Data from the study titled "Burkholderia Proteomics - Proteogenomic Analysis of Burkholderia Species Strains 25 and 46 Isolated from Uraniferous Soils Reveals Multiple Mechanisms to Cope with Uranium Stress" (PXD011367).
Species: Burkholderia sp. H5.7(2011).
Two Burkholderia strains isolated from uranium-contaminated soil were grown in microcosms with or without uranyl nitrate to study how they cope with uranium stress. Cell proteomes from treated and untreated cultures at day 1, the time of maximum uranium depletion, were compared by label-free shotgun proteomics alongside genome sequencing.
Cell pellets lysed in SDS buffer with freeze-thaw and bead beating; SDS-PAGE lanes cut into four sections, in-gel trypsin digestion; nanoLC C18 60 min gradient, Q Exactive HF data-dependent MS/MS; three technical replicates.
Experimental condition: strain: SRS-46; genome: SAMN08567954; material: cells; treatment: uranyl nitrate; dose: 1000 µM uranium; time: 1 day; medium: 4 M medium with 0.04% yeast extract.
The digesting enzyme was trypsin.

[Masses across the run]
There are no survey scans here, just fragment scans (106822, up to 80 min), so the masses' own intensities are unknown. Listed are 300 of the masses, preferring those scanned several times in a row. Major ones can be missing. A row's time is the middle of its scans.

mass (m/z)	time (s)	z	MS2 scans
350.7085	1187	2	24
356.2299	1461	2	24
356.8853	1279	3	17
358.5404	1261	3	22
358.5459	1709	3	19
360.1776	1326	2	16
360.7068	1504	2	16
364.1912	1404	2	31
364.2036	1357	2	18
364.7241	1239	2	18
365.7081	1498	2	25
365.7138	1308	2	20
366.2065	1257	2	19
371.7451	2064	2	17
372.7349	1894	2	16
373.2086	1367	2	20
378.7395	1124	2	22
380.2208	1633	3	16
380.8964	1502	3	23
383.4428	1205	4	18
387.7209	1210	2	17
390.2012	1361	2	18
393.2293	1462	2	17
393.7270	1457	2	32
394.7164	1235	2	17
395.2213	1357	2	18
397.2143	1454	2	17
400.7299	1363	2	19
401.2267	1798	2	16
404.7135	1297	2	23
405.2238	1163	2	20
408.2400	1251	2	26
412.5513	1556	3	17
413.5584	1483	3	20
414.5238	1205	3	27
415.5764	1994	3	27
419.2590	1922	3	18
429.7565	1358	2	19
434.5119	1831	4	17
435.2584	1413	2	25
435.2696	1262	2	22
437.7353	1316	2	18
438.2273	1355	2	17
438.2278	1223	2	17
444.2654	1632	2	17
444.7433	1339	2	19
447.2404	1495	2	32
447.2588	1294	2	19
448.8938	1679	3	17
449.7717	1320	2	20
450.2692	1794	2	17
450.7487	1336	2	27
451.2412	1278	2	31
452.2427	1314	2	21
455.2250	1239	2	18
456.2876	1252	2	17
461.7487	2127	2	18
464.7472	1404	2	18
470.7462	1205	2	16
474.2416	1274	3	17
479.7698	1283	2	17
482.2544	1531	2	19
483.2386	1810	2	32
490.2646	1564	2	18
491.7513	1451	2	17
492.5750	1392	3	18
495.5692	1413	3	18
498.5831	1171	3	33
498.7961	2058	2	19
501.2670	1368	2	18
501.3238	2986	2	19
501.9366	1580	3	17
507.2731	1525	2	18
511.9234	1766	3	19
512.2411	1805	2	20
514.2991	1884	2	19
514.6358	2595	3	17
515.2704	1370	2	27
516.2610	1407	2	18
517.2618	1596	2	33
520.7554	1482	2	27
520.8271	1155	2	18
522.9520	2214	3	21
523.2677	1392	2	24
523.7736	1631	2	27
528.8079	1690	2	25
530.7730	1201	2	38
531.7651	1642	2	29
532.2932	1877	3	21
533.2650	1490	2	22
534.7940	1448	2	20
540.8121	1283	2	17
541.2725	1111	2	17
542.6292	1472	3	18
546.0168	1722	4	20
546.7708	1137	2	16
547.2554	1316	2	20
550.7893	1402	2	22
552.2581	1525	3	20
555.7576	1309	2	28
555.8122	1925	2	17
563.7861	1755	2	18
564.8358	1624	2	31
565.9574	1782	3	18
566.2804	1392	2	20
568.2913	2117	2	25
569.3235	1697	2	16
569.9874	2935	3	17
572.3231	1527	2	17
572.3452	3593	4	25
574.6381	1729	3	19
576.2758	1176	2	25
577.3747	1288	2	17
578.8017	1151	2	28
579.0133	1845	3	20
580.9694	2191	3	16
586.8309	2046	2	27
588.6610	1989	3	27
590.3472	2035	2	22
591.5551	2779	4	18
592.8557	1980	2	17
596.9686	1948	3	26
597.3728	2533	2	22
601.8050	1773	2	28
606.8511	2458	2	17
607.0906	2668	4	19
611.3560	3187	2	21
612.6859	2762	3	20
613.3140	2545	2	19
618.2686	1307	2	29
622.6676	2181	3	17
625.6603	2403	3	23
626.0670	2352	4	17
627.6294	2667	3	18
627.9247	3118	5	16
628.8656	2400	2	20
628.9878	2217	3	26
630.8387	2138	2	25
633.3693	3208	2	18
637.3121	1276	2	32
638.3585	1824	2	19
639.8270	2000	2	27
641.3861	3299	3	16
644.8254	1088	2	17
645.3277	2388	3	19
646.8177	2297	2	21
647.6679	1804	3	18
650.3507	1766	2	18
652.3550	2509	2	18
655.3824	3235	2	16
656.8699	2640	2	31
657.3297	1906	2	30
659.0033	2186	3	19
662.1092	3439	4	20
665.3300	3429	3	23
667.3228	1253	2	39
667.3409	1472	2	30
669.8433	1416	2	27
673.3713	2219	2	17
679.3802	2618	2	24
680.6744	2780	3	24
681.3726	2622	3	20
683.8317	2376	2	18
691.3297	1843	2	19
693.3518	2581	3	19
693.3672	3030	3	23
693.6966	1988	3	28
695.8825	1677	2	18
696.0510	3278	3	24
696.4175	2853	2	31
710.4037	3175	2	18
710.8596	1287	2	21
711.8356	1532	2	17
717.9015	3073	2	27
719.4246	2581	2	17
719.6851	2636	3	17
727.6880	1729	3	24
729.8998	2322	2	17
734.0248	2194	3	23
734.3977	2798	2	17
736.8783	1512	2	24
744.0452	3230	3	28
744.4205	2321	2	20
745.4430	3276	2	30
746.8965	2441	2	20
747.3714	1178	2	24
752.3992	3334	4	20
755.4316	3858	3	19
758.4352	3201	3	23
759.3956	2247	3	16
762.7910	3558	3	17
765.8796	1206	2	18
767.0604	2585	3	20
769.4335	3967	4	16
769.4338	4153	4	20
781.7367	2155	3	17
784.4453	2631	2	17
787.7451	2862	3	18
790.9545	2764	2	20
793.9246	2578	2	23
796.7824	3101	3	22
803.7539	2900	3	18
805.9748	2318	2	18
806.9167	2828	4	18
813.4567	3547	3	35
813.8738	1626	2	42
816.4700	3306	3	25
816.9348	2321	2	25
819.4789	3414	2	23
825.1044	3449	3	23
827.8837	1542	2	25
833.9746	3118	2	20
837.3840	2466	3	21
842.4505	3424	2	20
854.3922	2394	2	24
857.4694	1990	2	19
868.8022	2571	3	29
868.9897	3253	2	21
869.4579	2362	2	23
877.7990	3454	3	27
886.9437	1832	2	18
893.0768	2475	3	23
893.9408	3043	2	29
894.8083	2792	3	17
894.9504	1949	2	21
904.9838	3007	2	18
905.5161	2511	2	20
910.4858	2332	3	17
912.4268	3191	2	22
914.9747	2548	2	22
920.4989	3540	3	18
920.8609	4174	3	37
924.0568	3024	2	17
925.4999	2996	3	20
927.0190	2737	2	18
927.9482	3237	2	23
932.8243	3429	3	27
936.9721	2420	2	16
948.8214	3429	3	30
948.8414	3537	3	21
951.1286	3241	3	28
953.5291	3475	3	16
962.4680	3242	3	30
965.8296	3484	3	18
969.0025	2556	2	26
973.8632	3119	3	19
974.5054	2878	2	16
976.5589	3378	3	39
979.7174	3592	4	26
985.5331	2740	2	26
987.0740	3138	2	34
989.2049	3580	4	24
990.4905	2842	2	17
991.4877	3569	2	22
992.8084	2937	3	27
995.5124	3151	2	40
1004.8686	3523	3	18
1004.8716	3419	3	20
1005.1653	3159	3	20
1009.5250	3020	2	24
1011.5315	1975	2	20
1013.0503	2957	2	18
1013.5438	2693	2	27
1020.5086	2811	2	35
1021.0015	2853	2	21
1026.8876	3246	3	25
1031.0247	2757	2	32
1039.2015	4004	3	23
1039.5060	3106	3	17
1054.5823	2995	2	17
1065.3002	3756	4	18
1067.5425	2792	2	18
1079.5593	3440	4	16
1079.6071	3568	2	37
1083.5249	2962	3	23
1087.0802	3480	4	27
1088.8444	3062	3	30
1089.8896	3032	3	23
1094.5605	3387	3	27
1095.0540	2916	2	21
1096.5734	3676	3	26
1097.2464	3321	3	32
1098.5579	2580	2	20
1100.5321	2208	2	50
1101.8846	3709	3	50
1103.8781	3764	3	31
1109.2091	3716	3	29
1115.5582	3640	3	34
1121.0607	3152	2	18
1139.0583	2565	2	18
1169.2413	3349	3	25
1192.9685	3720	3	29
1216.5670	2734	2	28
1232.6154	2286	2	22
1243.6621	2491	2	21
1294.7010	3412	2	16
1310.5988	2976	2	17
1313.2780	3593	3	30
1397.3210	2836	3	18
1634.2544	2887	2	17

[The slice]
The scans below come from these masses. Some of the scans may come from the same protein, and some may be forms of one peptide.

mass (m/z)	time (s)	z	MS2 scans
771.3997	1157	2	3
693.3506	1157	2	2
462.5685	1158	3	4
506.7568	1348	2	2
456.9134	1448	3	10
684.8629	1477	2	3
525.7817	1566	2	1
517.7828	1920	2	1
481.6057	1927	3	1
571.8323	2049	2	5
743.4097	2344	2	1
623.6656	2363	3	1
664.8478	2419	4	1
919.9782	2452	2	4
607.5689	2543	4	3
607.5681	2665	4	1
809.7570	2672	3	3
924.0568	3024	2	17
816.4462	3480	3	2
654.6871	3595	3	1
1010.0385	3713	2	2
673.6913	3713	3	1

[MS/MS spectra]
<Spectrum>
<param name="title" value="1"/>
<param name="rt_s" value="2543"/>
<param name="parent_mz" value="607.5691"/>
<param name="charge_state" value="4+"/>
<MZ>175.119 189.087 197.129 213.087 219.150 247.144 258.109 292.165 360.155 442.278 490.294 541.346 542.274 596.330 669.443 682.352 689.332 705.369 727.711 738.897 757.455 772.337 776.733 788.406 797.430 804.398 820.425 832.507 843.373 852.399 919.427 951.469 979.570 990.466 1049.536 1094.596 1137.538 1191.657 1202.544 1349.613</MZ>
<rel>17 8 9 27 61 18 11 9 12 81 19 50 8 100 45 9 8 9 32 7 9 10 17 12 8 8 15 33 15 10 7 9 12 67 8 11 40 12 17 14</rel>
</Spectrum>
Proposed sequence: VFADRAQYLGDPDFYKVPVAR
Confidence: near certain, 99%
Protein: Glutathione hydrolase proenzyme (WJ96_08095, A0AAW3MPZ8, Burkholderia ubonensis)
Matched peaks:
175.119	y(1)
197.129	internal VP
213.087	internal DP
219.150	a(2)
247.144	b(2)
292.165	internal YK
360.155	internal PDF
442.278	y(4)
490.294	y(8)++
541.346	y(5)
596.330	y(10)++
669.443	y(6)
682.352	y(12)++
727.711	y(19)+++
738.897	y(13)++
776.733	y(20)+++
788.406	b(7)
820.425	y(14)++
832.507	y(7)
951.469	b(8)
979.570	y(8)
1094.596	y(9)
1191.657	y(10)

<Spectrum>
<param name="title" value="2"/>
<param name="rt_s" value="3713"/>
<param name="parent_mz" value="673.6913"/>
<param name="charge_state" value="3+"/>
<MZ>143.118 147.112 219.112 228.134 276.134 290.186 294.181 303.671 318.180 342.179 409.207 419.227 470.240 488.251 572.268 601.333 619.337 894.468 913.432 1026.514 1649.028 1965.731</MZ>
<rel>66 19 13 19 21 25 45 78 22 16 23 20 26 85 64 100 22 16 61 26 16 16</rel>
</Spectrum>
Proposed sequence: (+57.02)-IFTSIFQVINNIYDFK
Confidence: likely, 75%
Protein: Glutathione hydrolase proenzyme (WJ96_08095, A0AAW3MPZ8, Burkholderia ubonensis), if the peptide is right
Matched peaks:
143.118	a(1)
147.112	y(1)
228.134	internal QV
276.134	internal FQ
290.186	a(2)
294.181	y(2)
318.180	b(2)
409.207	y(3)
419.227	b(3)
488.251	b(4)-H2O
572.268	y(4)
601.333	b(5)-H2O
619.337	b(5)
894.468	b(7)
913.432	y(7)
1026.514	y(8)

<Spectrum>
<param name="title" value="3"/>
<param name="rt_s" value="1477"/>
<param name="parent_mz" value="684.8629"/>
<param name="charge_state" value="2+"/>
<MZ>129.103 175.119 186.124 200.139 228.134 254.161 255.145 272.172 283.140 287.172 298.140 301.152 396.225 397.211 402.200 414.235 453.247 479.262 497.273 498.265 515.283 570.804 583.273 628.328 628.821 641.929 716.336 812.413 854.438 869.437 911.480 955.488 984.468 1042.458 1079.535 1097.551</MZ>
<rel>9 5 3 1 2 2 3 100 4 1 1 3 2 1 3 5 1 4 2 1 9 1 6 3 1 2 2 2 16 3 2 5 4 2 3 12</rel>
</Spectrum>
Proposed sequence: IDGKTPEAVADPR
Confidence: near certain, 99%
Protein: Glutathione hydrolase proenzyme (WJ96_08095, A0AAW3MPZ8, Burkholderia ubonensis)
Matched peaks:
175.119	y(1)
186.124	internal GK
254.161	y(2)-H2O
255.145	y(2)-NH3
272.172	y(2)
287.172	internal GKT
298.140	internal PEA
301.152	internal DGK
396.225	b(4)-H2O
397.211	b(4)-NH3
402.200	internal DGKT
414.235	b(4)
497.273	b(5)-H2O
515.283	b(5)
570.804	y(11)++
583.273	internal PEAVAD
812.413	b(8)
854.438	y(8)
911.480	b(9)
955.488	y(9)
1079.535	b(11)-H2O
1097.551	b(11)

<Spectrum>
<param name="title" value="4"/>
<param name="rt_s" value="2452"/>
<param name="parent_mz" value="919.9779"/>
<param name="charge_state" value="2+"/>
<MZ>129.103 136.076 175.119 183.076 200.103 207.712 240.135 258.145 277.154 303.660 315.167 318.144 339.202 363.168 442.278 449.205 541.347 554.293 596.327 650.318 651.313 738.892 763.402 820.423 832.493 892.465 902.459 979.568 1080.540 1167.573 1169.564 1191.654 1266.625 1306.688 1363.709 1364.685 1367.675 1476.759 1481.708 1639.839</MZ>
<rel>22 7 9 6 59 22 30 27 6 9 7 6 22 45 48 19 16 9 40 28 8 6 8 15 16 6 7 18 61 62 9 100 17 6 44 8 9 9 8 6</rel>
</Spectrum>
Relative to scan 1, this peptide measures about 588.31 Da lighter. Shared peaks include scan 1's y(4), y(5), y(7), y(8), y(10), y(10)++, y(13)++ and y(14)++. Moved by the same mass: scan 1's b(7) to 200.103 (b(2) here), b(8) to 363.168 (b(3) here).
Proposed sequence: AQYLGDPDFYKVPVAR
Confidence: near certain, 99%
Protein: Glutathione hydrolase proenzyme (WJ96_08095, A0AAW3MPZ8, Burkholderia ubonensis)
Matched peaks:
136.076	imm Y
175.119	y(1)
183.076	b(2)-NH3
200.103	b(2)
277.154	internal YL
363.168	b(3)
442.278	y(4)
449.205	internal YLGD
541.347	y(5)
596.327	y(10)++
651.313	internal PDFYK
738.892	y(13)++
820.423	y(14)++
832.493	y(7)
979.568	y(8)
1191.654	y(10)
1306.688	y(11)
1363.709	y(12)
1476.759	y(13)
1639.839	y(14)
Probable co-eluting peptide: GVTVNTVSPGYIGTDMVK, charge 2, m/z 919.48; its peaks: b(3) 258.145, y(6) 650.318, y(7) 763.402, y(10) 1080.540, y(11) 1167.573

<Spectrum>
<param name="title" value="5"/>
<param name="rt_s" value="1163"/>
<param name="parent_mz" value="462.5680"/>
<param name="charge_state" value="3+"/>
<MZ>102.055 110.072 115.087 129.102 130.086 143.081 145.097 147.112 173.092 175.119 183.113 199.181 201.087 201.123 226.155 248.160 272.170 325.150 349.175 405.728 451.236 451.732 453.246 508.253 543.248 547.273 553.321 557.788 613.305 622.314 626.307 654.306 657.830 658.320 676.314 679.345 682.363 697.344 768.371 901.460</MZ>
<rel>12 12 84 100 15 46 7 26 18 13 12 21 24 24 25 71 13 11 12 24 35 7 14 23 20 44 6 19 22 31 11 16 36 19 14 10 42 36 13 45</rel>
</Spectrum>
Proposed sequence: AAEVNPKEPSDTK
Confidence: near certain, 99%
Protein: Glutathione hydrolase proenzyme (WJ96_08095, A0AAW3MPZ8, Burkholderia ubonensis)
Matched peaks:
102.055	imm E
115.087	a(2)
129.102	y(1)-H2O
130.086	y(1)-NH3
143.081	b(2)
147.112	y(1)
173.092	y(3)-H2O++
201.087	internal AE
226.155	internal PK
248.160	y(2)
451.236	y(8)++
508.253	y(9)++
547.273	y(5)
557.788	y(10)++
613.305	y(11)-H2O++
622.314	y(11)++
654.306	internal PKEPSD
657.830	y(12)++
676.314	y(6)
901.460	y(8)

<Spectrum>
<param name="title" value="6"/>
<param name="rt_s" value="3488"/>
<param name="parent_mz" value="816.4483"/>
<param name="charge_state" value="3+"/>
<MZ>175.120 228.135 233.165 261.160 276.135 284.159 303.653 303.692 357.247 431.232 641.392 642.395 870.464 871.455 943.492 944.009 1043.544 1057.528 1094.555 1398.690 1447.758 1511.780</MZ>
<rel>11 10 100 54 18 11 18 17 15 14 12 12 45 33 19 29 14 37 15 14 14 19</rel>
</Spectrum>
Proposed sequence: IFTSIFQVINNIYDFKM(+15.99)PLK
Confidence: very likely, 90%
Protein: Glutathione hydrolase proenzyme (WJ96_08095, A0AAW3MPZ8, Burkholderia ubonensis)
Matched peaks:
233.165	a(2)
261.160	b(2)
276.135	internal KM(+15.99)
357.247	y(3)
431.232	b(4)-H2O
943.492	y(15)++
1043.544	y(17)++
1057.528	y(8)
1094.555	b(18)++
1398.690	y(11)
1511.780	y(12)

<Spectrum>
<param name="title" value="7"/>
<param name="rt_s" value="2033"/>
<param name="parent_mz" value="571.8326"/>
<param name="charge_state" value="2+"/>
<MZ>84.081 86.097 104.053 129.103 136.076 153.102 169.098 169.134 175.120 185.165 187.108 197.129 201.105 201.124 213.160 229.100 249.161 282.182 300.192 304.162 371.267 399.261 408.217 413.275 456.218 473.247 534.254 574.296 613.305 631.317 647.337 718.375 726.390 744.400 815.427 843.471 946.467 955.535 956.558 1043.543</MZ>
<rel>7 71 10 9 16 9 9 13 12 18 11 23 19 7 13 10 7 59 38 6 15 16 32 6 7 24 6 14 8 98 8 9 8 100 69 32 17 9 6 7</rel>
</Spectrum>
Proposed sequence: VSLVIGTPGGSR
Confidence: near certain, 99%
Protein: Glutathione hydrolase proenzyme (WJ96_08095, A0AAW3MPZ8, Burkholderia ubonensis)
Matched peaks:
86.097	imm L/I
169.098	b(2)-H2O
175.120	y(1)
185.165	internal LV-CO
187.108	b(2)
201.124	internal SL
213.160	internal LV
282.182	b(3)-H2O
300.192	b(3)
371.267	a(4)
399.261	b(4)
413.275	internal SLVI
456.218	y(5)-NH3
473.247	y(5)
574.296	y(6)
613.305	y(7)-H2O
631.317	y(7)
726.390	y(8)-H2O
744.400	y(8)
843.471	y(9)
956.558	y(10)
Probable co-eluting peptide: VPMPALTEER, charge 2, m/z 571.80; its peaks: b(2) 197.129, y(2) 304.162, y(4) 534.254, y(5) 647.337, y(6) 718.375, y(7) 815.427, y(8) 946.467

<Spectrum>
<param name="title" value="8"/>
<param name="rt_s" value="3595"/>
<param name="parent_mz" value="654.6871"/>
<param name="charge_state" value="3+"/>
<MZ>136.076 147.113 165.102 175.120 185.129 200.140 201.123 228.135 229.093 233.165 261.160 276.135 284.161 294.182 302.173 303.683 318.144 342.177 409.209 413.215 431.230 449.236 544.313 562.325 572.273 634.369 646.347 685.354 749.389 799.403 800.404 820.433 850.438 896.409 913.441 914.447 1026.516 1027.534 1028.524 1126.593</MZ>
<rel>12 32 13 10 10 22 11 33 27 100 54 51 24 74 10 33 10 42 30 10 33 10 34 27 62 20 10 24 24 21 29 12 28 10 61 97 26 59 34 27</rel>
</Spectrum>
Proposed sequence: IFTSIFQVINNIYDFK
Confidence: near certain, 99%
Protein: Glutathione hydrolase proenzyme (WJ96_08095, A0AAW3MPZ8, Burkholderia ubonensis)
Matched peaks:
136.076	imm Y
147.113	y(1)
200.140	internal QV-CO
201.123	internal SI
228.135	internal QV
229.093	internal NN
233.165	a(2)
261.160	b(2)
276.135	internal FQ
284.161	internal TSI-H2O
294.182	y(2)
302.173	internal TSI
342.177	internal INN
409.209	y(3)
431.230	b(4)-H2O
449.236	b(4)
544.313	b(5)-H2O
562.325	b(5)
572.273	y(4)
685.354	y(5)
799.403	y(6)
820.433	b(7)-NH3
896.409	y(7)-NH3
913.441	y(7)

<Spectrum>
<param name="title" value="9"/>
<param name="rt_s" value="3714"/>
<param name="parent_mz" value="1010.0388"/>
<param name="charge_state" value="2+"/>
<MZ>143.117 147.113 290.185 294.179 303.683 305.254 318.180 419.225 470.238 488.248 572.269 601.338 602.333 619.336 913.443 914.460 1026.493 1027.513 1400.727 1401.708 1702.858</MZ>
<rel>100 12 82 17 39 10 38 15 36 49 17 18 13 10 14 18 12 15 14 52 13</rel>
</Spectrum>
Proposed sequence: (+57.02)-IFTSIFQVINNIYDFK
Confidence: toss-up, 40%
Protein: Glutathione hydrolase proenzyme (WJ96_08095, A0AAW3MPZ8, Burkholderia ubonensis), if the peptide is right
Matched peaks:
143.117	a(1)
147.113	y(1)
290.185	a(2)
294.179	y(2)
318.180	b(2)
419.225	b(3)
488.248	b(4)-H2O
572.269	y(4)
601.338	b(5)-H2O
619.336	b(5)
913.443	y(7)
1400.727	y(11)

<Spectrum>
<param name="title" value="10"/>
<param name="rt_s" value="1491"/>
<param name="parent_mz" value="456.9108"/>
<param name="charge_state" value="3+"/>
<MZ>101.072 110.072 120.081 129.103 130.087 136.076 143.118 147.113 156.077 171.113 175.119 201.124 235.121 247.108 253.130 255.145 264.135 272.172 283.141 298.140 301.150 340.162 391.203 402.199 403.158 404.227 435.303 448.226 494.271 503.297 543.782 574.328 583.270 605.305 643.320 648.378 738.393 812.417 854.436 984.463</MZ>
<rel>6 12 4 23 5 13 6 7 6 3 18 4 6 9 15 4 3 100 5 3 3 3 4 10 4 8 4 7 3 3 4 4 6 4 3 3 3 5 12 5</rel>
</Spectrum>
Same neutral mass as scan 3, in a different charge state and at about the same time. The peaks in common include that scan's b(8), y(1), y(2) and y(8).
Proposed sequence: IDGKTPEAVADPR
Confidence: very likely, 90%
Protein: Glutathione hydrolase proenzyme (WJ96_08095, A0AAW3MPZ8, Burkholderia ubonensis)
Matched peaks:
143.118	internal AV-CO
171.113	internal AV
175.119	y(1)
201.124	a(2)
255.145	y(2)-NH3
272.172	y(2)
298.140	internal PEA
301.150	internal DGK
402.199	internal DGKT
583.270	internal PEAVAD
812.417	b(8)
854.436	y(8)

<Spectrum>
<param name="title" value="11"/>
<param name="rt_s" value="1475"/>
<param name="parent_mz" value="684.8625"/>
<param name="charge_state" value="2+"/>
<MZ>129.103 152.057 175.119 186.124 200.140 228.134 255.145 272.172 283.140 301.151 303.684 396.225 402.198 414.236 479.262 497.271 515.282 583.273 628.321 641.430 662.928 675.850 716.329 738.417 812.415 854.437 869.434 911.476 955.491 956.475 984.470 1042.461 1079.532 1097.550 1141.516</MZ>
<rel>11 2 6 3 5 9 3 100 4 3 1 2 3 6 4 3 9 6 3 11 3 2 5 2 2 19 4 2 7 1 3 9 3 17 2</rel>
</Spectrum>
The same neutral mass as scan 10, at another charge and at about the same time. Recurring here: that scan's b(8), y(1), y(2) and y(8).
Proposed sequence: IDGKTPEAVADPR
Confidence: near certain, 99%
Protein: Glutathione hydrolase proenzyme (WJ96_08095, A0AAW3MPZ8, Burkholderia ubonensis)
Matched peaks:
175.119	y(1)
186.124	internal GK
255.145	y(2)-NH3
272.172	y(2)
301.151	internal DGK
396.225	b(4)-H2O
402.198	internal DGKT
414.236	b(4)
497.271	b(5)-H2O
515.282	b(5)
583.273	internal PEAVAD
628.321	y(12)++
675.850	precursor-H2O++
812.415	b(8)
854.437	y(8)
911.476	b(9)
955.491	y(9)
1079.532	b(11)-H2O
1097.550	b(11)

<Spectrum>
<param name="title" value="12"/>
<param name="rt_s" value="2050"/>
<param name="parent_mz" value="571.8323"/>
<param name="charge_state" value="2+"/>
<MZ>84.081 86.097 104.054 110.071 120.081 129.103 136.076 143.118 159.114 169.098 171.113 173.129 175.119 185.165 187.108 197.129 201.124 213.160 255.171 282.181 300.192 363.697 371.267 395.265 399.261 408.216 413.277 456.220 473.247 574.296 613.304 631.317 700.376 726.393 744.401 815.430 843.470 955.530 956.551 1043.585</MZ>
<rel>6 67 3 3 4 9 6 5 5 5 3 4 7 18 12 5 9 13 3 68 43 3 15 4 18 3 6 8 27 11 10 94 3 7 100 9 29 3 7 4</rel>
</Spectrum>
Same precursor as scan 7 and at about the same time. The peaks in common include scan 7's b(4), y(1), y(5), y(6), y(7), y(8), y(9) and y(10).
Proposed sequence: VSLVIGTPGGSR
Confidence: near certain, 99%
Protein: Glutathione hydrolase proenzyme (WJ96_08095, A0AAW3MPZ8, Burkholderia ubonensis)
Matched peaks:
86.097	imm L/I
143.118	internal IG-CO
159.114	a(2)
169.098	b(2)-H2O
171.113	internal IG
173.129	internal SL-CO
175.119	y(1)
185.165	internal LV-CO
187.108	b(2)
201.124	internal SL
213.160	internal LV
282.181	b(3)-H2O
300.192	b(3)
363.697	y(8)-H2O++
371.267	a(4)
399.261	b(4)
413.277	internal SLVI
456.220	y(5)-NH3
473.247	y(5)
574.296	y(6)
613.304	y(7)-H2O
631.317	y(7)
726.393	y(8)-H2O
744.401	y(8)
843.470	y(9)
956.551	y(10)
1043.585	y(11)

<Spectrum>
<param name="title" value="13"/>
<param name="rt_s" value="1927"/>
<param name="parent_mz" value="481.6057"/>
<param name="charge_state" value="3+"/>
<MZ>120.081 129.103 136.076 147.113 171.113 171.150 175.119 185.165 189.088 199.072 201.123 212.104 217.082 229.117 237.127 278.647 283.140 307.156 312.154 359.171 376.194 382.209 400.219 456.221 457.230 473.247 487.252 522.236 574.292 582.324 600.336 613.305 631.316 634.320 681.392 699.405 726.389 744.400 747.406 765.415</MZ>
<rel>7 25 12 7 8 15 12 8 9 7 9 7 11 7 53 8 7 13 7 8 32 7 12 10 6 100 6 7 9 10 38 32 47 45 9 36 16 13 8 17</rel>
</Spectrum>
Relative to scan 7, the neutral mass is about 300.14 Da heavier. The peaks in common include scan 7's y(1), y(5), y(6), y(7) and y(8). Moved by the same mass: that scan's b(2) to 487.252 (b(5) here), b(3) to 600.336 (b(6) here), b(4) to 699.405 (b(7) here).
Proposed sequence: DGKVSLVIGTPGGSR
Confidence: near certain, 99%
Protein: Glutathione hydrolase proenzyme (WJ96_08095, A0AAW3MPZ8, Burkholderia ubonensis)
Matched peaks:
171.113	internal IG
175.119	y(1)
201.123	internal SL
212.104	internal PGG
237.127	y(5)++
278.647	y(6)-H2O++
283.140	b(3)-H2O
307.156	y(7)-H2O++
359.171	y(4)-NH3
376.194	y(4)
382.209	b(4)-H2O
400.219	b(4)
456.221	y(5)-NH3
473.247	y(5)
487.252	b(5)
574.292	y(6)
582.324	b(6)-H2O
600.336	b(6)
613.305	y(7)-H2O
631.316	y(7)
681.392	b(7)-H2O
699.405	b(7)
726.389	y(8)-H2O
744.400	y(8)

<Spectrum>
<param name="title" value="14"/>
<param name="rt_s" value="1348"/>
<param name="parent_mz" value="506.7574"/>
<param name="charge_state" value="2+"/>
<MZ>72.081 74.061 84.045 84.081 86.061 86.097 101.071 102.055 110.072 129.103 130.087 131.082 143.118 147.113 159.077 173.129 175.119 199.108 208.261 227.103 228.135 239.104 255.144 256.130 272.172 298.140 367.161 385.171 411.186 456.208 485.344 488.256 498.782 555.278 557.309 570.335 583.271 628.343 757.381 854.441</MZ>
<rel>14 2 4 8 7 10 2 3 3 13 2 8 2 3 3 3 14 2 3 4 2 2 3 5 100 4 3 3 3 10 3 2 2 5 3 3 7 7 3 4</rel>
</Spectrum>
Relative to scan 11, this peptide measures about 356.21 Da lighter. Shared peaks include scan 11's y(1), y(2) and y(8). Shifted by that mass: scan 11's b(5) to 159.077 (b(1) here), b(8) to 456.208 (b(4) here), b(9) to 555.278 (b(5) here).
Proposed sequence: (+57.02)-TPEAVADPR
Confidence: very likely, 90%
Protein: Glutathione hydrolase proenzyme (WJ96_08095, A0AAW3MPZ8, Burkholderia ubonensis)
Matched peaks:
72.081	imm V
74.061	imm T
84.045	imm E-H2O
102.055	imm E
131.082	a(1)
159.077	b(1)
175.119	y(1)
199.108	internal PE-CO
227.103	internal PE
228.135	a(2)
255.144	y(2)-NH3
256.130	b(2)
272.172	y(2)
298.140	internal PEA
367.161	b(3)-H2O
385.171	b(3)
456.208	b(4)
555.278	b(5)
557.309	y(5)
583.271	internal PEAVAD
628.343	y(6)
757.381	y(7)
854.441	y(8)

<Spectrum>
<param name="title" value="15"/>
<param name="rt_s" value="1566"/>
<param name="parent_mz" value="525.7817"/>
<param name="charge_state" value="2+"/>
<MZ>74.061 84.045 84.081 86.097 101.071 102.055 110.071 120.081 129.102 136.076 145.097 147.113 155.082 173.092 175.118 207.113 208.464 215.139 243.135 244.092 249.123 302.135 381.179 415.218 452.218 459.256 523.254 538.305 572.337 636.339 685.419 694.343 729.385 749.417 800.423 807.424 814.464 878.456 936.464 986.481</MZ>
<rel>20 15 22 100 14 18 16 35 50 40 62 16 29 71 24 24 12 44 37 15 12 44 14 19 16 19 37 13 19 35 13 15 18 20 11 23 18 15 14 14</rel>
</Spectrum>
Proposed sequence: TAELIAASM(+15.99)K
Confidence: near certain, 99%
Protein: Glutathione hydrolase proenzyme (WJ96_08095, A0AAW3MPZ8, Burkholderia ubonensis)
Matched peaks:
74.061	a(1)
84.045	imm E-H2O
84.081	imm K-NH3
86.097	imm L/I
102.055	imm E
129.102	y(1)-H2O
145.097	a(2)
147.113	y(1)
155.082	b(2)-H2O
173.092	b(2)
215.139	internal EL-CO
243.135	internal EL
302.135	b(3)
381.179	y(3)
415.218	b(4)
452.218	y(4)
459.256	y(5)-CH4SO
523.254	y(5)
572.337	y(6)-CH4SO
636.339	y(6)
749.417	y(7)
814.464	y(8)-CH4SO
878.456	y(8)

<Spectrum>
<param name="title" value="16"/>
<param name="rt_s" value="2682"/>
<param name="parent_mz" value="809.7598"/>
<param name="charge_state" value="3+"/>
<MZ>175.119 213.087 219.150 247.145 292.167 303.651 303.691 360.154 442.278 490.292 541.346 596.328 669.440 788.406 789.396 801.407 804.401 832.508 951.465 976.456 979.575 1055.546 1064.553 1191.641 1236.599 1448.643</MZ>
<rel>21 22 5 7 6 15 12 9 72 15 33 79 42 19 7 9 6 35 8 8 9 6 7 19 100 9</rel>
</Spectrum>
Same neutral mass as scan 1, in a different charge state, but 2 min later. Shared peaks include scan 1's y(4), y(5), y(6), y(7), y(8), y(8)++, y(10) and y(10)++.
Proposed sequence: VFADRAQYLGDPDFYKVPVAR
Confidence: near certain, 99%
Protein: Glutathione hydrolase proenzyme (WJ96_08095, A0AAW3MPZ8, Burkholderia ubonensis)
Matched peaks:
175.119	y(1)
213.087	internal DP
219.150	a(2)
247.145	b(2)
292.167	internal YK
360.154	internal PDF
442.278	y(4)
490.292	y(8)++
541.346	y(5)
596.328	y(10)++
669.440	y(6)
788.406	b(7)
832.508	y(7)
951.465	b(8)
979.575	y(8)
1055.546	y(18)++
1064.553	b(9)
1191.641	y(10)
1236.599	b(11)

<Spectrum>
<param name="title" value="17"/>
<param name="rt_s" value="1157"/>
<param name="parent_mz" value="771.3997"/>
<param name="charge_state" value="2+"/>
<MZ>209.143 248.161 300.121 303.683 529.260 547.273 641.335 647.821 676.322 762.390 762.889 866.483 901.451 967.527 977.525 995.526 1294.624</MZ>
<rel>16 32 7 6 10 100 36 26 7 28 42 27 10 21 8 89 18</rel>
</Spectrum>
Relative to scan 5, the neutral mass is about 156.10 Da heavier. The peaks in common include that scan's y(2), y(5), y(6) and y(8).
Proposed sequence: RAAEVNPKEPSDTK
Confidence: very likely, 90%
Protein: Glutathione hydrolase proenzyme (WJ96_08095, A0AAW3MPZ8, Burkholderia ubonensis)
Matched peaks:
248.161	y(2)
300.121	internal PSD
529.260	y(5)-H2O
547.273	y(5)
641.335	b(6)
647.821	b(12)++
676.322	y(6)
762.390	precursor-H2O++
762.889	precursor-NH3++
866.483	b(8)
901.451	y(8)
967.527	a(9)
977.525	b(9)-H2O
995.526	b(9)
1294.624	b(12)

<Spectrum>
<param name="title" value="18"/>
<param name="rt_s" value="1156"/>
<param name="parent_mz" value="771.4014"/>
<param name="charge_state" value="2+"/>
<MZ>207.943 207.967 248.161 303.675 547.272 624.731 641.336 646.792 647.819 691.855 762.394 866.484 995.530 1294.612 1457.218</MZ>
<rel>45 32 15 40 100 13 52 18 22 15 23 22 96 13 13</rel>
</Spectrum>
The same precursor as scan 17 and at about the same time. The peaks in common include that scan's b(6), b(8), b(9), b(12)++, y(2) and y(5).
Proposed sequence: RAAEVNPKEPSDTK
Confidence: very likely, 90%
Protein: Glutathione hydrolase proenzyme (WJ96_08095, A0AAW3MPZ8, Burkholderia ubonensis)
Matched peaks:
248.161	y(2)
547.272	y(5)
641.336	b(6)
647.819	b(12)++
762.394	precursor-H2O++
866.484	b(8)
995.530	b(9)

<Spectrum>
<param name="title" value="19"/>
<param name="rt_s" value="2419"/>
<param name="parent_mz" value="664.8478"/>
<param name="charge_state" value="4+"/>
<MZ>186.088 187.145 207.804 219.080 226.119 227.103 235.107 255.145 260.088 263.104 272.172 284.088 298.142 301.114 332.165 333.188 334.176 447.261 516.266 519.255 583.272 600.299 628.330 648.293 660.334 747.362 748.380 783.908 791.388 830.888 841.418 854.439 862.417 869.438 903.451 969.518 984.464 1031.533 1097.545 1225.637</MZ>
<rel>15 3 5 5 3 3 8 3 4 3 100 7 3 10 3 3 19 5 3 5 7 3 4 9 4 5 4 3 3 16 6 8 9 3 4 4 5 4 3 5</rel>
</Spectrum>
Proposed sequence: GQDFSGDIQVIKIDGKTPEAVADPR
Confidence: toss-up, 60%
Protein: Glutathione hydrolase proenzyme (WJ96_08095, A0AAW3MPZ8, Burkholderia ubonensis), if the peptide is right
Matched peaks:
186.088	b(2)
227.103	internal PE
235.107	internal FS
255.145	y(2)-NH3
260.088	internal SGD
263.104	internal DF
272.172	y(2)
284.088	b(3)-NH3
298.142	internal PEA
301.114	b(3)
583.272	internal PEAVAD
854.439	y(8)

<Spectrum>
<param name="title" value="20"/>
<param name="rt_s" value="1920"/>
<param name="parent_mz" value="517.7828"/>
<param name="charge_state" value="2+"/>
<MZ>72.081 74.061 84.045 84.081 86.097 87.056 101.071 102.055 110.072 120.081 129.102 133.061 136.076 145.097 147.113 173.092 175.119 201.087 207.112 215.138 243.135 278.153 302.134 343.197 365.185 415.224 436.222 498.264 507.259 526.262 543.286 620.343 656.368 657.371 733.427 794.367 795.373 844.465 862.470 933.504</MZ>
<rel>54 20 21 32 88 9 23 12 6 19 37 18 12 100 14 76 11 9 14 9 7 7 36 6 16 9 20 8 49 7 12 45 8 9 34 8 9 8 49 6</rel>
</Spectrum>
Compared with scan 15, this peptide measures about 16.00 Da lighter. Recurring here: scan 15's b(2), b(3) and y(1). Shifted by that mass: scan 15's y(3) to 365.185, y(4) to 436.222, y(5) to 507.259, y(6) to 620.343, y(7) to 733.427.
Proposed sequence: TAELIAASMK
Confidence: near certain, 99%
Protein: Glutathione hydrolase proenzyme (WJ96_08095, A0AAW3MPZ8, Burkholderia ubonensis)
Matched peaks:
74.061	a(1)
84.045	imm E-H2O
84.081	imm K-NH3
86.097	imm L/I
102.055	imm E
129.102	y(1)-H2O
145.097	a(2)
147.113	y(1)
173.092	b(2)
201.087	internal AE
215.138	internal EL-CO
243.135	internal EL
278.153	y(2)
302.134	b(3)
343.197	internal IAAS
365.185	y(3)
436.222	y(4)
507.259	y(5)
620.343	y(6)
733.427	y(7)
844.465	y(8)-H2O
862.470	y(8)
933.504	y(9)

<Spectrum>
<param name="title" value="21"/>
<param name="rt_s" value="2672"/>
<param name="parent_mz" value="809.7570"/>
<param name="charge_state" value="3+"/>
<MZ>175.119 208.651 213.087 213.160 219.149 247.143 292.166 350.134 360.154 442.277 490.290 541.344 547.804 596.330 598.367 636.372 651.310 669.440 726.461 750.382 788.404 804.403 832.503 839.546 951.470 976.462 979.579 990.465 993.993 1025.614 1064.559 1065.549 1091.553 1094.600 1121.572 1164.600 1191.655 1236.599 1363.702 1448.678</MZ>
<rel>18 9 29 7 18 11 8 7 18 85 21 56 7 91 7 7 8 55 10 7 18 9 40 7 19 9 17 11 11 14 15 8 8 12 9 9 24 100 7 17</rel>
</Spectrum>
Same neutral mass as scan 1, at another charge, but 2 min later. Shared peaks include scan 1's y(5), y(6), y(7), y(8), y(8)++, y(9), y(10) and y(10)++.
Proposed sequence: VFADRAQYLGDPDFYKVPVAR
Confidence: near certain, 99%
Protein: Glutathione hydrolase proenzyme (WJ96_08095, A0AAW3MPZ8, Burkholderia ubonensis)
Matched peaks:
175.119	y(1)
213.087	internal DP
219.149	a(2)
247.143	b(2)
292.166	internal YK
360.154	internal PDF
442.277	y(4)
490.290	y(8)++
541.344	y(5)
547.804	y(9)++
596.330	y(10)++
651.310	internal PDFYK
669.440	y(6)
750.382	internal PDFYKV
788.404	b(7)
832.503	y(7)
951.470	b(8)
979.579	y(8)
1064.559	b(9)
1091.553	b(19)++
1094.600	y(9)
1121.572	b(10)
1164.600	y(20)++
1191.655	y(10)
1236.599	b(11)
1363.702	y(12)
1448.678	b(13)

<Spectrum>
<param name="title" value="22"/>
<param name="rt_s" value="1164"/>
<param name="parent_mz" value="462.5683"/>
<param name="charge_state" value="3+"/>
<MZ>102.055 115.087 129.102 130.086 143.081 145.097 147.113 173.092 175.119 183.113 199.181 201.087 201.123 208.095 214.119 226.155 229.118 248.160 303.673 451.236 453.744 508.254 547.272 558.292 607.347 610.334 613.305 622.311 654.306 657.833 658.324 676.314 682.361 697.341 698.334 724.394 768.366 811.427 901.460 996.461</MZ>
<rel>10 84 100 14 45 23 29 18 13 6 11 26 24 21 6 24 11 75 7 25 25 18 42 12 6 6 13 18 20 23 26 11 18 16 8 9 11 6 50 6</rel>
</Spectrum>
The same precursor as scan 5 and at about the same time. The peaks in common include scan 5's y(2), y(5), y(6), y(8), y(8)++, y(9)++, y(11)++ and y(12)++.
Proposed sequence: AAEVNPKEPSDTK
Confidence: near certain, 99%
Protein: Glutathione hydrolase proenzyme (WJ96_08095, A0AAW3MPZ8, Burkholderia ubonensis)
Matched peaks:
102.055	imm E
115.087	a(2)
129.102	y(1)-H2O
130.086	y(1)-NH3
143.081	b(2)
147.113	y(1)
173.092	y(3)-H2O++
201.087	internal AE
201.123	internal EV-CO
214.119	internal VN
226.155	internal PK
229.118	internal EV
248.160	y(2)
451.236	y(8)++
508.254	y(9)++
547.272	y(5)
613.305	y(11)-H2O++
622.311	y(11)++
654.306	internal PKEPSD
657.833	y(12)++
676.314	y(6)
901.460	y(8)

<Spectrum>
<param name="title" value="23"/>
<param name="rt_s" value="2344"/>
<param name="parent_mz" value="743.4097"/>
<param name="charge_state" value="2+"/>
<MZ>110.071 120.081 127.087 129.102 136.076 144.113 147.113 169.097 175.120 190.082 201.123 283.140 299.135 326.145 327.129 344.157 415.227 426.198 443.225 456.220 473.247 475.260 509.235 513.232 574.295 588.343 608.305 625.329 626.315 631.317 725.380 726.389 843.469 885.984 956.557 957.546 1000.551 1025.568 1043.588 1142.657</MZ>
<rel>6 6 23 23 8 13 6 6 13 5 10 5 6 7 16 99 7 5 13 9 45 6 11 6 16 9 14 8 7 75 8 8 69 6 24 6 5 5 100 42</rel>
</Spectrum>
Compared with scan 13, this peptide measures about 43.01 Da heavier. Recurring here: scan 13's y(1), y(5), y(6) and y(7). Moved by the same mass: scan 13's b(4) to 443.225.
Proposed sequence: DGK(+43.01)VSLVIGTPGGSR
Confidence: toss-up, 60%
Could also be: (+43.01)-DGKVSLVIGTPGGSR [long shot, 30%]
The site of the modification is ambiguous.
Protein: Glutathione hydrolase proenzyme (WJ96_08095, A0AAW3MPZ8, Burkholderia ubonensis)
Matched peaks, taking the likeliest candidate:
175.120	y(1)
201.123	internal SL
299.135	internal PGGS
326.145	b(3)-H2O
327.129	b(3)-NH3
344.157	b(3)
426.198	b(4)-NH3
443.225	b(4)
456.220	y(5)-NH3
473.247	y(5)
513.232	b(5)-NH3
574.295	y(6)
625.329	b(6)-H2O
626.315	b(6)-NH3
631.317	y(7)
725.380	b(7)-NH3
726.389	y(8)-H2O
843.469	y(9)
956.557	y(10)
1025.568	y(11)-H2O
1043.588	y(11)
1142.657	y(12)

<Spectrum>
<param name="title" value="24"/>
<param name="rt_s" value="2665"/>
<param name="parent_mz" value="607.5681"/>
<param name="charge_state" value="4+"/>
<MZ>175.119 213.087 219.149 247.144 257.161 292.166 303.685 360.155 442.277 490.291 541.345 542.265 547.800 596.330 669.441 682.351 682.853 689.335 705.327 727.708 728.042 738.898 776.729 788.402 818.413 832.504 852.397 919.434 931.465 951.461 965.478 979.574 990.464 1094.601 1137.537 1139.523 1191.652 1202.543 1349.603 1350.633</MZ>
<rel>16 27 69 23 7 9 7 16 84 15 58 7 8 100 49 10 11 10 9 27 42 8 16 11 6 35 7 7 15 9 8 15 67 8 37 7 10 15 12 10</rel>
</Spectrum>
Same precursor as scan 1, but 2 min later. The peaks in common include scan 1's y(8)++, y(9), y(10), y(10)++, y(12)++, y(13)++, y(19)+++ and y(20)+++.
Proposed sequence: VFADRAQYLGDPDFYKVPVAR
Confidence: near certain, 99%
Protein: Glutathione hydrolase proenzyme (WJ96_08095, A0AAW3MPZ8, Burkholderia ubonensis)
Matched peaks:
175.119	y(1)
213.087	internal DP
219.149	a(2)
247.144	b(2)
292.166	internal YK
360.155	internal PDF
442.277	y(4)
490.291	y(8)++
541.345	y(5)
547.800	y(9)++
596.330	y(10)++
669.441	y(6)
682.351	y(12)++
682.853	y(12)++ isotope
727.708	y(19)+++
728.042	b(19)+++
738.898	y(13)++
776.729	y(20)+++
788.402	b(7)
832.504	y(7)
951.461	b(8)
979.574	y(8)
1094.601	y(9)
1191.652	y(10)

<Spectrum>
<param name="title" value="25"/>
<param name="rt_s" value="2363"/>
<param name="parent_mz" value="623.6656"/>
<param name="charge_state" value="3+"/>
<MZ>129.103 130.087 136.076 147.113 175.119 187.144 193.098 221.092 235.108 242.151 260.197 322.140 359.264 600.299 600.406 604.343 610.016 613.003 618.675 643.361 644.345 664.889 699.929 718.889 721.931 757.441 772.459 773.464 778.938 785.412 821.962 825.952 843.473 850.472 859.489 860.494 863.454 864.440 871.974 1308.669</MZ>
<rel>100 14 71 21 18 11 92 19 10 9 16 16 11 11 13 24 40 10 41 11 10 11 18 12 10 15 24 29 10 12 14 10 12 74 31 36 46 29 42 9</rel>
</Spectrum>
Proposed sequence: GYTLKGQDFSGDIQVIK
Confidence: near certain, 99%
Protein: Glutathione hydrolase proenzyme (WJ96_08095, A0AAW3MPZ8, Burkholderia ubonensis)
Matched peaks:
129.103	y(1)-H2O
130.087	y(1)-NH3
136.076	imm Y
147.113	y(1)
193.098	a(2)
221.092	b(2)
260.197	y(2)
322.140	b(3)
359.264	y(3)
600.406	y(5)
772.459	y(7)
859.489	y(8)

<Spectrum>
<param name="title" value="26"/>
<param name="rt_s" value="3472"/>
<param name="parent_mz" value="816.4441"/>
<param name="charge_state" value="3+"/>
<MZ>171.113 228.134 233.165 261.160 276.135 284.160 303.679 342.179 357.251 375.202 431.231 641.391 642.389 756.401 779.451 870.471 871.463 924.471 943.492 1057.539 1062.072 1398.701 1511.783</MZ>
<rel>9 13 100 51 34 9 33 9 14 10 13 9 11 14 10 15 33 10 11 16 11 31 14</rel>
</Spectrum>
Same precursor as scan 6 and at about the same time. Recurring here: that scan's b(2), y(3), y(8), y(11), y(12) and y(15)++.
Proposed sequence: IFTSIFQVINNIYDFKM(+15.99)PLK
Confidence: very likely, 90%
Protein: Glutathione hydrolase proenzyme (WJ96_08095, A0AAW3MPZ8, Burkholderia ubonensis)
Matched peaks:
228.134	internal QV
233.165	a(2)
261.160	b(2)
276.135	internal FQ
342.179	internal INN
357.251	y(3)
375.202	internal FQV
431.231	b(4)-H2O
756.401	y(12)++
779.451	y(6)
943.492	y(15)++
1057.539	y(8)
1398.701	y(11)
1511.783	y(12)

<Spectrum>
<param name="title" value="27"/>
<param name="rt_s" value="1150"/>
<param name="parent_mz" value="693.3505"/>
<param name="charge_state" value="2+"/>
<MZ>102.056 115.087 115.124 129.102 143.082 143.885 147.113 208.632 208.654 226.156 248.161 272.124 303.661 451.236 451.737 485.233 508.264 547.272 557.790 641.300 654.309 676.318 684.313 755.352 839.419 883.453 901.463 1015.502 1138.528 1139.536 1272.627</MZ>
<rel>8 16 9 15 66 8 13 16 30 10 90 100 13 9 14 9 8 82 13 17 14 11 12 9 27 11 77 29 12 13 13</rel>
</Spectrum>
The same neutral mass as scan 22, at another charge and at about the same time. Shared peaks include scan 22's b(2), y(1), y(2), y(5), y(6), y(8), y(8)++ and y(9)++.
Proposed sequence: AAEVNPKEPSDTK
Confidence: near certain, 99%
Protein: Glutathione hydrolase proenzyme (WJ96_08095, A0AAW3MPZ8, Burkholderia ubonensis)
Matched peaks:
102.056	imm E
115.087	a(2)
129.102	y(1)-H2O
143.082	b(2)
147.113	y(1)
226.156	internal PK
248.161	y(2)
272.124	b(3)
451.236	y(8)++
485.233	b(5)
508.264	y(9)++
547.272	y(5)
557.790	y(10)++
654.309	internal PKEPSD
676.318	y(6)
839.419	b(8)
883.453	y(8)-H2O
901.463	y(8)
1015.502	y(9)
1138.528	b(11)
1139.536	b(11) isotope

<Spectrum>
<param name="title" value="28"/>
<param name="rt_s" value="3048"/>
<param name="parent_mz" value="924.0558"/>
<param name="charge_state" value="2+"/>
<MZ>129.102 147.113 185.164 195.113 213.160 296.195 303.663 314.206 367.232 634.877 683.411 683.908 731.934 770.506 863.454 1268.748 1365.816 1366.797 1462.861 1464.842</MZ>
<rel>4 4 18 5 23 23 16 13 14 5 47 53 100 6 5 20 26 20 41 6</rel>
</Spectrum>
Proposed sequence: VITAPPPSSGGIGLVQLLK
Confidence: very likely, 90%
Protein: Glutathione hydrolase proenzyme (WJ96_08095, A0AAW3MPZ8, Burkholderia ubonensis)
Matched peaks:
129.102	y(1)-H2O
147.113	y(1)
185.164	a(2)
195.113	internal PP
213.160	b(2)
296.195	b(3)-H2O
314.206	b(3)
367.232	b(4)-H2O
634.877	y(13)++
683.411	y(14)++
683.908	y(14)++ isotope
731.934	y(15)++
770.506	y(7)
1268.748	y(13)
1365.816	y(14)
1462.861	y(15)

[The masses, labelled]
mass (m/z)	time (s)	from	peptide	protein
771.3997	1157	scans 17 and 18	RAAEVNPKEPSDTK	Glutathione hydrolase proenzyme (A0AAW3MPZ8)
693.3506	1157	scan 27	AAEVNPKEPSDTK	Glutathione hydrolase proenzyme (A0AAW3MPZ8)
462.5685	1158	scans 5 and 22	AAEVNPKEPSDTK	Glutathione hydrolase proenzyme (A0AAW3MPZ8)
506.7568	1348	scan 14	(+57.02)-TPEAVADPR	Glutathione hydrolase proenzyme (A0AAW3MPZ8)
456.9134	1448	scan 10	IDGKTPEAVADPR	Glutathione hydrolase proenzyme (A0AAW3MPZ8)
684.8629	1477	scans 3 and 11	IDGKTPEAVADPR	Glutathione hydrolase proenzyme (A0AAW3MPZ8)
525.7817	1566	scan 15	TAELIAASM(+15.99)K	Glutathione hydrolase proenzyme (A0AAW3MPZ8)
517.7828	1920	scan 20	TAELIAASMK	Glutathione hydrolase proenzyme (A0AAW3MPZ8)
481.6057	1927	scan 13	DGKVSLVIGTPGGSR	Glutathione hydrolase proenzyme (A0AAW3MPZ8)
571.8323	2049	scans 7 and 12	VSLVIGTPGGSR	Glutathione hydrolase proenzyme (A0AAW3MPZ8)
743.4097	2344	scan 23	DGK(+43.01)VSLVIGTPGGSR (site uncertain)	Glutathione hydrolase proenzyme (A0AAW3MPZ8)
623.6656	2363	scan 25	GYTLKGQDFSGDIQVIK	Glutathione hydrolase proenzyme (A0AAW3MPZ8)
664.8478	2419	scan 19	GQDFSGDIQVIKIDGKTPEAVADPR (uncertain)	Glutathione hydrolase proenzyme (A0AAW3MPZ8), if the peptide is right
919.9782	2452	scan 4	AQYLGDPDFYKVPVAR	Glutathione hydrolase proenzyme (A0AAW3MPZ8)
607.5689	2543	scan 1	VFADRAQYLGDPDFYKVPVAR	Glutathione hydrolase proenzyme (A0AAW3MPZ8)
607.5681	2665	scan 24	VFADRAQYLGDPDFYKVPVAR	Glutathione hydrolase proenzyme (A0AAW3MPZ8)
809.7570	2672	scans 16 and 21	VFADRAQYLGDPDFYKVPVAR	Glutathione hydrolase proenzyme (A0AAW3MPZ8)
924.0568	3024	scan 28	VITAPPPSSGGIGLVQLLK	Glutathione hydrolase proenzyme (A0AAW3MPZ8)
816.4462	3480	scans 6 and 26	IFTSIFQVINNIYDFKM(+15.99)PLK	Glutathione hydrolase proenzyme (A0AAW3MPZ8)
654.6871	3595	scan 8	IFTSIFQVINNIYDFK	Glutathione hydrolase proenzyme (A0AAW3MPZ8)
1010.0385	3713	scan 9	(+57.02)-IFTSIFQVINNIYDFK (only a guess)	Glutathione hydrolase proenzyme (A0AAW3MPZ8), if the peptide is right
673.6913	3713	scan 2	(+57.02)-IFTSIFQVINNIYDFK (uncertain)	Glutathione hydrolase proenzyme (A0AAW3MPZ8), if the peptide is right

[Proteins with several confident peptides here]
- Scans 1, 3, 4, 5, 6, 7, 8, 10, 11, 12, 13, 14, 15, 16, 17, 18, 20, 21, 22, 23, 24, 25, 26, 27 and 28: 13 peptides of Glutathione hydrolase proenzyme (WJ96_08095, A0AAW3MPZ8, Burkholderia ubonensis). These scans cover residues 233-242, 275-293, 323-343, 353-366, 463-497 and 535-564 of its 573 residues. Scans 2, 9 and 19 may belong here too.